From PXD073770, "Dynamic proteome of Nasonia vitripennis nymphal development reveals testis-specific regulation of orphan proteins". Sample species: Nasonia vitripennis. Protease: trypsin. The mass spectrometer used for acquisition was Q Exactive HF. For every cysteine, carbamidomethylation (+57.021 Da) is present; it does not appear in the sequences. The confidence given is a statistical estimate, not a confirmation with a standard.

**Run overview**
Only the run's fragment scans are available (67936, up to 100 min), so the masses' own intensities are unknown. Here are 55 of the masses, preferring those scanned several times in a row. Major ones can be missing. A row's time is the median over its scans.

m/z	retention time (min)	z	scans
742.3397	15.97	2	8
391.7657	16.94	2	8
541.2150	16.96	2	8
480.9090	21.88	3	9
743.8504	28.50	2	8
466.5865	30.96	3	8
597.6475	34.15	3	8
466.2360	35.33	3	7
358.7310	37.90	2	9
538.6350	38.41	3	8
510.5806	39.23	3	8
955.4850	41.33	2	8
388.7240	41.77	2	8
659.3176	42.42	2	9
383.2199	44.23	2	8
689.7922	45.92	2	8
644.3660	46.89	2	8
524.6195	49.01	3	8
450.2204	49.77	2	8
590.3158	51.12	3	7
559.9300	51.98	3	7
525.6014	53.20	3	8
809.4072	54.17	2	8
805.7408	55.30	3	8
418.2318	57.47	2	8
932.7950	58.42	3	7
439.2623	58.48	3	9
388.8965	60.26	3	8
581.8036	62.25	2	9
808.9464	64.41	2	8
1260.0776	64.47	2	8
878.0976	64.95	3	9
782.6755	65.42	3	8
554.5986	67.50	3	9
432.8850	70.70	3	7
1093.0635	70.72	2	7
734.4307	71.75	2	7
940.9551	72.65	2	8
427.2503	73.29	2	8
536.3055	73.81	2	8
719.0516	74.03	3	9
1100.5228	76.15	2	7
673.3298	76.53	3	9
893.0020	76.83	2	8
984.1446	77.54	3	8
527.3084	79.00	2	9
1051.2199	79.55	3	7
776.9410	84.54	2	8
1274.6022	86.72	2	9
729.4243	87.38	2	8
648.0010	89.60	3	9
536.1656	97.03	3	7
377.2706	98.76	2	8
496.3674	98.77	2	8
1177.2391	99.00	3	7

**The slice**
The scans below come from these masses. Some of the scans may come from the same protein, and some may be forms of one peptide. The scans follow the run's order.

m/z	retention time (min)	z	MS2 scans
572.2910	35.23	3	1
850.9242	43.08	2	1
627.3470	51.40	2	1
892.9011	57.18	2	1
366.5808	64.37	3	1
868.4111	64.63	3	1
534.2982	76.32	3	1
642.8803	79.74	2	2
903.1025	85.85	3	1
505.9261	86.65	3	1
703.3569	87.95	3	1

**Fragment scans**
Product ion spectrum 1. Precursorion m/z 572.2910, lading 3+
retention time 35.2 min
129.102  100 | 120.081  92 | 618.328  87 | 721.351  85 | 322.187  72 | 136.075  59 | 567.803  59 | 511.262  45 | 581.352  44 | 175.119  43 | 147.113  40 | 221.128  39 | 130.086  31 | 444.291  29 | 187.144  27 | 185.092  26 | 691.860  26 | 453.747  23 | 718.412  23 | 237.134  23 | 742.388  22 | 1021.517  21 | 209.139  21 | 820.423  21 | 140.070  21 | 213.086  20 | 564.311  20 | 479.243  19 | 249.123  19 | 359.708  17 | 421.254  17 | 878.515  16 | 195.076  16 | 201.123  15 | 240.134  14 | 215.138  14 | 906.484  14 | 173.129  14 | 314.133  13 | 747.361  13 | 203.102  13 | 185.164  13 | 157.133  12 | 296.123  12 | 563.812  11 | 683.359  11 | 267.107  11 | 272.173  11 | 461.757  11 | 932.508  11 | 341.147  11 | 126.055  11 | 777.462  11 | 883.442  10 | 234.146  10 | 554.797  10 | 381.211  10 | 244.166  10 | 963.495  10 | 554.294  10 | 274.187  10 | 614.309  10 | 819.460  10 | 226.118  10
Annotation: 120.08 -> imm F | 618.33 -> y11^2+ | 567.80 -> y10^2+ | 511.26 -> y9^2+ | 581.35 -> y5 | 175.12 -> y1 | 444.29 -> y4 | 691.86 -> y12^2+ | 453.75 -> y8^2+ | 718.41 -> y6 | 742.39 -> y13^2+ | 1021.52 -> y9 | 213.09 -> b2-H2O | 359.71 -> y6^2+ | 906.48 -> y8 | 314.13 -> b3-H2O | 203.10 -> a2 | 274.19 -> y2 | 819.46 -> y7
Sequence: ETTFTLDSTHHAVVR with an M+1 precursor (0.99)
Source protein: 28S ribosomal protein S27, mitochondrial (A0A7M7G3I3)

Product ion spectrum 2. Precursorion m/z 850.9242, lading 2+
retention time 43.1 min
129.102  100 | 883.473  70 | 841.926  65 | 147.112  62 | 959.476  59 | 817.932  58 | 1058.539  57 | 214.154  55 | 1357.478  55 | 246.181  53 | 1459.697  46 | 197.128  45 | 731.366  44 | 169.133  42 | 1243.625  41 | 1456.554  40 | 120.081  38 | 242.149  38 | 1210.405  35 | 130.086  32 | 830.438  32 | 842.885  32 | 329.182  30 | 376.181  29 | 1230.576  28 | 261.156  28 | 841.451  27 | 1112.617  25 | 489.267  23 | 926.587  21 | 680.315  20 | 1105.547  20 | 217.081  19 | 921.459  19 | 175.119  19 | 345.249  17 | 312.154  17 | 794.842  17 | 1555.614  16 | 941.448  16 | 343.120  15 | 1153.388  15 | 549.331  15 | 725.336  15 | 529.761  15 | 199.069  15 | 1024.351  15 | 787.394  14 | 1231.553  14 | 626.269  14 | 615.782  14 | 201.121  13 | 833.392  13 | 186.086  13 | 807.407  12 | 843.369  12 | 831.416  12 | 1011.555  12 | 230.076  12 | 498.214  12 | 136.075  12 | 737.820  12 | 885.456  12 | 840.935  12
Annotation: 129.10 -> y1-H2O | 841.93 -> precursor-H2O^2+ | 147.11 -> y1 | 959.48 -> y8 | 1058.54 -> y9 | 214.15 -> a2 | 1459.70 -> y13 | 731.37 -> y6 | 1243.63 -> y11 | 242.15 -> b2 | 130.09 -> y1-NH3 | 830.44 -> y7 | 329.18 -> b3 | 376.18 -> y3 | 261.16 -> y2 | 489.27 -> y4 | 312.15 -> b3-NH3 | 626.27 -> b6-NH3 | 498.21 -> b5-NH3
Sequence: QLSEGQVEVNQLDNK (0.99)
Source protein: SEC7 domain-containing protein (A0A7M7Q0T6)

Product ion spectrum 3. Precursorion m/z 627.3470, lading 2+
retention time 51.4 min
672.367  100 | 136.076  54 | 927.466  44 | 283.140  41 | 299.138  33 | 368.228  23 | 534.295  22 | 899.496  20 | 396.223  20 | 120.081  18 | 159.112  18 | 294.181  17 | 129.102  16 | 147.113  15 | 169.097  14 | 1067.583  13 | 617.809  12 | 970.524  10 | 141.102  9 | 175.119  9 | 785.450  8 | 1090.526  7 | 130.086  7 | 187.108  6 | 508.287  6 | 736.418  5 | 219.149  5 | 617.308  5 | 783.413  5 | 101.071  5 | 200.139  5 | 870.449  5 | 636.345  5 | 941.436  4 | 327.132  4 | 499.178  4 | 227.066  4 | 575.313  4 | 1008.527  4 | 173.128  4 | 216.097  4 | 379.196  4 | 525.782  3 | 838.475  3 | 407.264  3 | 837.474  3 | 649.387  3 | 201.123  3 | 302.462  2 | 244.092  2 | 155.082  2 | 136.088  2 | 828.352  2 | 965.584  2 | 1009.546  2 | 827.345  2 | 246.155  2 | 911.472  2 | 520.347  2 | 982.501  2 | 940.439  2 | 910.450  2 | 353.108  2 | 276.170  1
Annotation: 672.37 -> y6 | 283.14 -> internal PAN | 534.30 -> y10^2+ | 899.50 -> y8 | 396.22 -> internal PANI | 159.11 -> a2 | 169.10 -> b2-H2O | 1067.58 -> y10 | 970.52 -> y9 | 175.12 -> y1 | 785.45 -> y7 | 187.11 -> b2 | 575.31 -> y5 | 525.78 -> y10-NH3^2+
Sequence: SVPANIPSALER (0.99)
Source protein: RRM domain-containing protein (A0A7M7LM41)
Likely also present: QDGNTSELIFK, 2+, precursor 626.31. Ions: 147.11 -> y1 | 244.09 -> b2 | 294.18 -> y2 | 407.26 -> y3 | 520.35 -> y4 | 649.39 -> y5 | 736.42 -> y6 | 837.47 -> y7

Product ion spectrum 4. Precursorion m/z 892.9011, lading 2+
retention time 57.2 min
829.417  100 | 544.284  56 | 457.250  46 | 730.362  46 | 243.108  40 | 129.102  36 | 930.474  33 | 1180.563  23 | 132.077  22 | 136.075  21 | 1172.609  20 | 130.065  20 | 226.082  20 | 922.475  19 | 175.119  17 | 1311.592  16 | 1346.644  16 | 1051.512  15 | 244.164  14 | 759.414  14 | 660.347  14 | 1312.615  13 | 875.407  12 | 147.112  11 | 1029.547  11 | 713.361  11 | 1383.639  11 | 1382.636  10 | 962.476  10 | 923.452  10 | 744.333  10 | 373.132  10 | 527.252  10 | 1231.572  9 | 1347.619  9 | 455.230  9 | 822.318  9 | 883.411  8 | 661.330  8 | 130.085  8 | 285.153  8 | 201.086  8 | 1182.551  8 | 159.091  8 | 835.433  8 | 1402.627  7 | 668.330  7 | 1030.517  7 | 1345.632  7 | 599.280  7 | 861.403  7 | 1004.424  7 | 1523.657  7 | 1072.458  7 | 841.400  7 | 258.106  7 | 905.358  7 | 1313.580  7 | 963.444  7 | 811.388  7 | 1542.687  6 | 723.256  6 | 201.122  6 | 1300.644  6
Annotation: 1180.56 -> y10 | 136.08 -> imm Y | 922.48 -> y8 | 175.12 -> y1 | 1311.59 -> y11 | 1051.51 -> y9 | 759.41 -> y7 | 660.35 -> y6 | 1383.64 -> y12 13C | 1382.64 -> y12
Sequence: VDGEAMEEYVNSQGVR with an M+2 precursor (0.99)
Source protein: SEC7 domain-containing protein (A0A7M7Q0T6)

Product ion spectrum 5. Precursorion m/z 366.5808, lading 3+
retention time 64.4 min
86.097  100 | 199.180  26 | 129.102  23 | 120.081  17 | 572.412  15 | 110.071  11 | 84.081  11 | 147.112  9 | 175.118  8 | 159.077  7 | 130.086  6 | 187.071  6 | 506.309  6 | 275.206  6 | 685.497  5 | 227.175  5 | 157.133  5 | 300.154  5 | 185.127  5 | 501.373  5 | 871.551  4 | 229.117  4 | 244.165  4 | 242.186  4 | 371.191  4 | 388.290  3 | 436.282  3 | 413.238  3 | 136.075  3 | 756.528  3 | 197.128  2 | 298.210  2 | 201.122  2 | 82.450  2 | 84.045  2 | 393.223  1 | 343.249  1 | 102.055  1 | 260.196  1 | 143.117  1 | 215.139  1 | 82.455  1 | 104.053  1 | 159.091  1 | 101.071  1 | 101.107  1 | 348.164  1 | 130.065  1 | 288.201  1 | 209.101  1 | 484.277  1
Annotation: 86.10 -> imm L/I | 199.18 -> a2 | 129.10 -> y1-H2O | 572.41 -> y5 | 84.08 -> imm K-NH3 | 147.11 -> y1 | 159.08 -> internal DA-CO | 130.09 -> y1-NH3 | 187.07 -> internal DA | 275.21 -> y2 | 685.50 -> y6 | 227.18 -> b2 | 157.13 -> internal AI-CO | 300.15 -> internal IDA | 185.13 -> internal AI | 501.37 -> y4 | 871.55 -> y8 | 229.12 -> internal ID | 242.19 -> internal LK | 371.19 -> internal DAIA | 388.29 -> y3 | 436.28 -> y8^2+ | 413.24 -> b4 | 756.53 -> y7 | 298.21 -> internal IAL | 201.12 -> internal ID-CO | 343.25 -> y6^2+ | 101.11 -> imm K
Sequence: LIDAIALLKK (0.99)
Source protein: 28S ribosomal protein S27, mitochondrial (A0A7M7G3I3)

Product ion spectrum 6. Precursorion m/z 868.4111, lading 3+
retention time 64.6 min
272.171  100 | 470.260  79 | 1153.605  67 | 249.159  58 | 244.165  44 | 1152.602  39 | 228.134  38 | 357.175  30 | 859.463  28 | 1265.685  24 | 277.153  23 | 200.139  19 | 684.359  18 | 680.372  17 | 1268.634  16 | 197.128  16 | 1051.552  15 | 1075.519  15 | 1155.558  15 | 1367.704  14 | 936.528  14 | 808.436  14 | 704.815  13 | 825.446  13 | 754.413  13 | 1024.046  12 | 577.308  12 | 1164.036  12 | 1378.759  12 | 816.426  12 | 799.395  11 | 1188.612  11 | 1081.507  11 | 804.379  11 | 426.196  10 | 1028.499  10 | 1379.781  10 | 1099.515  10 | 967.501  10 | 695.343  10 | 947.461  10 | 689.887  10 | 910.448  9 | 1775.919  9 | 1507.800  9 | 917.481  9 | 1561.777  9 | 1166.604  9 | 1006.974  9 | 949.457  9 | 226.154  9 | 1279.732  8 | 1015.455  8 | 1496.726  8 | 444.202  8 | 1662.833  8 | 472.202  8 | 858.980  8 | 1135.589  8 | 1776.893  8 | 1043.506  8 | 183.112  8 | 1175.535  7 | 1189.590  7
Annotation: 470.26 -> y4 | 1153.61 -> y10 | 249.16 -> a2 | 244.17 -> y2 | 357.18 -> internal LEN | 277.15 -> b2 | 684.36 -> y12^2+ | 1268.63 -> y11 | 1367.70 -> y12 | 577.31 -> y10^2+ | 1164.04 -> y20^2+ | 1099.52 -> y19^2+ | 1006.97 -> y17^2+ | 949.46 -> y16^2+ | 226.15 -> y2-H2O | 472.20 -> internal QEVD | 1135.59 -> y10-H2O
Sequence: YLENADSWQEVDPETLKDPEPK (0.90)
Source protein: 28S ribosomal protein S27, mitochondrial (A0A7M7G3I3)

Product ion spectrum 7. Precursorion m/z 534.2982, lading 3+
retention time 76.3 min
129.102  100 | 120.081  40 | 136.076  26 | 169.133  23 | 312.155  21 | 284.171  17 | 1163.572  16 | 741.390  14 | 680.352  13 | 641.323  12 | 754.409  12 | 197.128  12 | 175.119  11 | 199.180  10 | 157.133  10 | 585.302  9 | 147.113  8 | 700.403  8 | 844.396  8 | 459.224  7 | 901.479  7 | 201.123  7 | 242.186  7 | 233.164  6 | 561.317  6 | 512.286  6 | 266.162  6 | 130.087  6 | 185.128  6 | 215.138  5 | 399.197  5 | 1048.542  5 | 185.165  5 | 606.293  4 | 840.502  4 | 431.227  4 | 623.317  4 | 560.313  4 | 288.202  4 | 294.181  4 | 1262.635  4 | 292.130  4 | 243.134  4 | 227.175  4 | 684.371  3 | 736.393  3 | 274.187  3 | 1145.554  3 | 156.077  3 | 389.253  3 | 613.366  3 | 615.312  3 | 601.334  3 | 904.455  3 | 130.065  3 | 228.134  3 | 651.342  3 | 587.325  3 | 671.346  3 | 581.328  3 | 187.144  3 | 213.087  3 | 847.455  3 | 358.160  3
Annotation: 129.10 -> y1-H2O | 120.08 -> imm F | 312.16 -> internal PVD | 284.17 -> y2 | 1163.57 -> y9 | 680.35 -> y11^2+ | 641.32 -> y5 | 754.41 -> y6 | 147.11 -> y1 | 700.40 -> b6 | 459.22 -> internal PVDF | 901.48 -> y7 | 242.19 -> b2 | 512.29 -> y4 | 266.16 -> y2-H2O | 130.09 -> y1-NH3 | 399.20 -> y3 | 1048.54 -> y8 | 606.29 -> internal PVDFF | 623.32 -> y5-H2O | 1262.64 -> y10 | 736.39 -> y6-H2O | 1145.55 -> y9-H2O | 671.35 -> y11-H2O^2+ | 358.16 -> internal ELD
Sequence: IKPVDFFLELDHK (0.99)
Source protein: 28S ribosomal protein S27, mitochondrial (A0A7M7G3I3)
Likely also present: FKIPDVYGVYQFK, 3+, precursor 535.29. Ions: 294.18 -> y2 | 389.25 -> b3 | 585.30 -> y4 | 601.33 -> b5 | 684.37 -> y5 | 741.39 -> y6 | 904.46 -> y7

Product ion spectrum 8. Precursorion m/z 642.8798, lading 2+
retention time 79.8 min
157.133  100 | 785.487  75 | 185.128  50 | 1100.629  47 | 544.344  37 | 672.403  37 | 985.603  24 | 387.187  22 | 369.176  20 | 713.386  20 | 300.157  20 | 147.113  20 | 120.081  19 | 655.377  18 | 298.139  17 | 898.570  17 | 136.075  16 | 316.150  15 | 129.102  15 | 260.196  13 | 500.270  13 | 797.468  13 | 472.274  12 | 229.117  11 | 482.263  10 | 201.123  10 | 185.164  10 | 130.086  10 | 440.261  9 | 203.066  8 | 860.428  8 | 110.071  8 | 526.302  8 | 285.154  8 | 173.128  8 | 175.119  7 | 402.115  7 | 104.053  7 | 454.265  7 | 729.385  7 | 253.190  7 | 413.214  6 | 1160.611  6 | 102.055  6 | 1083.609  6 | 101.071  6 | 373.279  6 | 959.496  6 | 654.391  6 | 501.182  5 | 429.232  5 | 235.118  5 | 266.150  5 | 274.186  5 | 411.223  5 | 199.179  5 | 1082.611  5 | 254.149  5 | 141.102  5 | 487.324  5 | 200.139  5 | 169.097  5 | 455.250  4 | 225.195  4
Annotation: 157.13 -> a2 | 785.49 -> y7 | 185.13 -> b2 | 1100.63 -> y10 | 544.34 -> y5 | 672.40 -> y6 | 985.60 -> y9 | 387.19 -> b4 | 369.18 -> b4-H2O | 300.16 -> b3 | 147.11 -> y1 | 655.38 -> y6-NH3 | 298.14 -> internal LDS-H2O | 898.57 -> y8 | 316.15 -> internal LDS | 129.10 -> y1-H2O | 260.20 -> y2 | 500.27 -> b5 | 472.27 -> a5 | 229.12 -> internal LD | 482.26 -> b5-H2O | 201.12 -> internal SL | 130.09 -> y1-NH3 | 203.07 -> internal DS | 285.15 -> internal GNL | 173.13 -> internal SL-CO | 413.21 -> internal LQGN | 1083.61 -> y10-NH3 | 101.07 -> imm Q | 373.28 -> y3 | 429.23 -> internal LDSL | 1082.61 -> y10-H2O | 487.32 -> y4
Sequence: ALDSLLQGNLLK (0.99)
Source protein: RRM domain-containing protein (A0A7M7LM41)

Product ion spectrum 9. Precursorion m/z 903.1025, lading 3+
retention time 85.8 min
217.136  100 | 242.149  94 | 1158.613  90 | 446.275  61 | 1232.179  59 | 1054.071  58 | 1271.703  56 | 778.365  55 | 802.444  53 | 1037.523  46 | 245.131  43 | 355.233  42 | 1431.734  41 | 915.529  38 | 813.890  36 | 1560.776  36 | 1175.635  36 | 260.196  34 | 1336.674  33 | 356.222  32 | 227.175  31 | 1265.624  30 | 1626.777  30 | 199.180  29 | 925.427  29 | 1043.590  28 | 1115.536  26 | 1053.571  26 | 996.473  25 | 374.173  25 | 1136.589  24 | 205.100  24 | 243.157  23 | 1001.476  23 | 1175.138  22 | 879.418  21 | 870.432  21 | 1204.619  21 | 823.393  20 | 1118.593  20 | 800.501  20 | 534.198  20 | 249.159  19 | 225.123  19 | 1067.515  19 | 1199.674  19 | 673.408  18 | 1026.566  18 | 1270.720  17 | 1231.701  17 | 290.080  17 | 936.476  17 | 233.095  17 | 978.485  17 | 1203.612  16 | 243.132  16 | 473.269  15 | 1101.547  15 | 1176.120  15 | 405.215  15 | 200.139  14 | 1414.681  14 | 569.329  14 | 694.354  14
Annotation: 778.37 -> y6 | 925.43 -> y7 | 996.47 -> y8 | 1067.52 -> y9 | 936.48 -> y17^2+ | 200.14 -> a2
Sequence: NIGDQPNPTSSATPLFAAFPNMNRF (0.60)
Source protein: RRM domain-containing protein (A0A7M7LM41), if the peptide is right

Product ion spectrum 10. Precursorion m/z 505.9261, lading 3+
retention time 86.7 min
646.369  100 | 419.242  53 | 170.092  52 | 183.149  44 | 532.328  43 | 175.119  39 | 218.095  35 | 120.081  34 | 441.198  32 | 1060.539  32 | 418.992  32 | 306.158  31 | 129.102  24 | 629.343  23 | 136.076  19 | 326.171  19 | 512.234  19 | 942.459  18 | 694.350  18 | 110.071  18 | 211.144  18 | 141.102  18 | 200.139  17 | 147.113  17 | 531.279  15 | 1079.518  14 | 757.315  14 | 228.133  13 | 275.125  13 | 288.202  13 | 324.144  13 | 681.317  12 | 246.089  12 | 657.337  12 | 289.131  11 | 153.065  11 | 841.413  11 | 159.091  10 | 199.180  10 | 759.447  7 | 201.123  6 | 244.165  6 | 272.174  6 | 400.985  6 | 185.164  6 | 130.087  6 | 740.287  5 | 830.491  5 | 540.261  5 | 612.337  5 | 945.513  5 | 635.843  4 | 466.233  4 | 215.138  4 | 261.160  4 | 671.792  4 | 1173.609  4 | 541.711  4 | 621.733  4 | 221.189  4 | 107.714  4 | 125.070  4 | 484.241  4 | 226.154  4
Annotation: 646.37 -> y5 | 419.24 -> y3 | 183.15 -> internal PI-CO | 532.33 -> y4 | 175.12 -> y1 | 218.10 -> a2 | 441.20 -> internal PIDD | 1060.54 -> y9 | 306.16 -> y2 | 629.34 -> y5-NH3 | 326.17 -> internal PID | 512.23 -> internal PIDDA | 211.14 -> internal PI | 200.14 -> internal IN-CO | 1079.52 -> b10-H2O | 757.32 -> b7 | 228.13 -> internal IN | 246.09 -> b2 | 289.13 -> y2-NH3 | 759.45 -> y6 | 740.29 -> b7-NH3 | 830.49 -> y7 | 945.51 -> y8 | 635.84 -> y11^2+ | 1173.61 -> y10
Sequence: NMPIDDAINLIMR (0.99)
Source protein: RRM domain-containing protein (A0A7M7LM41)

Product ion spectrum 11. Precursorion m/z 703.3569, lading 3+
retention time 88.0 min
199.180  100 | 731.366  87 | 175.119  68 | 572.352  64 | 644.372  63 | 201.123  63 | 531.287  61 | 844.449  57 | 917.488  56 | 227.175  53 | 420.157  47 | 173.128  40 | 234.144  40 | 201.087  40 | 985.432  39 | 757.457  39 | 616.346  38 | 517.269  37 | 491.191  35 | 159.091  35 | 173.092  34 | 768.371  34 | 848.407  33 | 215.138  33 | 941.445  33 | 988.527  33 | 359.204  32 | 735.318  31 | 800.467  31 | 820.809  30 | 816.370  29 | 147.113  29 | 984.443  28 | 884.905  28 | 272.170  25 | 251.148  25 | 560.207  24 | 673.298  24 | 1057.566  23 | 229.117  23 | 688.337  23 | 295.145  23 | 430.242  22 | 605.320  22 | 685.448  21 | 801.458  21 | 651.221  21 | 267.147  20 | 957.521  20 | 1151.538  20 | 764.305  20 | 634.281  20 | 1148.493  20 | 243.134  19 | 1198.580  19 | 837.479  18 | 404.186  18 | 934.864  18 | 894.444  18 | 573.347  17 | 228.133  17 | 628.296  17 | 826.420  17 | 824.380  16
Annotation: 731.37 -> y6 | 175.12 -> y1 | 844.45 -> y7 | 616.35 -> y5 | 517.27 -> y4 | 295.15 -> b2 | 267.15 -> a2 | 957.52 -> y8 | 1151.54 -> b10 | 404.19 -> y3 | 894.44 -> b8
Sequence: FFLETGQAEQLLDVLNDR (0.99)
Source protein: 28S ribosomal protein S27, mitochondrial (A0A7M7G3I3)

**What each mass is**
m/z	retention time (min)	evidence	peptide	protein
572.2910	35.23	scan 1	ETTFTLDSTHHAVVR with an M+1 precursor	28S ribosomal protein S27, mitochondrial (A0A7M7G3I3)
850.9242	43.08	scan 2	QLSEGQVEVNQLDNK	SEC7 domain-containing protein (A0A7M7Q0T6)
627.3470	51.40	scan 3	SVPANIPSALER	RRM domain-containing protein (A0A7M7LM41)
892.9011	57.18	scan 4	VDGEAMEEYVNSQGVR with an M+2 precursor	SEC7 domain-containing protein (A0A7M7Q0T6)
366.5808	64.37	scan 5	LIDAIALLKK	28S ribosomal protein S27, mitochondrial (A0A7M7G3I3)
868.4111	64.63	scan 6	YLENADSWQEVDPETLKDPEPK	28S ribosomal protein S27, mitochondrial (A0A7M7G3I3)
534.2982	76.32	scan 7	IKPVDFFLELDHK	28S ribosomal protein S27, mitochondrial (A0A7M7G3I3)
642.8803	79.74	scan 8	ALDSLLQGNLLK	RRM domain-containing protein (A0A7M7LM41)
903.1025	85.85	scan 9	NIGDQPNPTSSATPLFAAFPNMNRF (uncertain)	RRM domain-containing protein (A0A7M7LM41), if the peptide is right
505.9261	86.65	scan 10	NMPIDDAINLIMR	RRM domain-containing protein (A0A7M7LM41)
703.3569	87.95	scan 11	FFLETGQAEQLLDVLNDR	28S ribosomal protein S27, mitochondrial (A0A7M7G3I3)

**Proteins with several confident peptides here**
- Scans 1, 5, 6, 7 and 11: 5 peptides of 28S ribosomal protein S27, mitochondrial (A0A7M7G3I3). These scans cover residues 53-65, 105-137, 194-215 and 273-282 of its 454 residues.
- Scans 2 and 4: 2 peptides of SEC7 domain-containing protein (A0A7M7Q0T6). These scans cover residues 373-387 and 447-462 of its 1891 residues.
- Scans 3, 8 and 10: 3 peptides of RRM domain-containing protein (A0A7M7LM41). These scans cover residues 581-593, 604-615 and 745-756 of its 781 residues. Scan 9 may belong here too.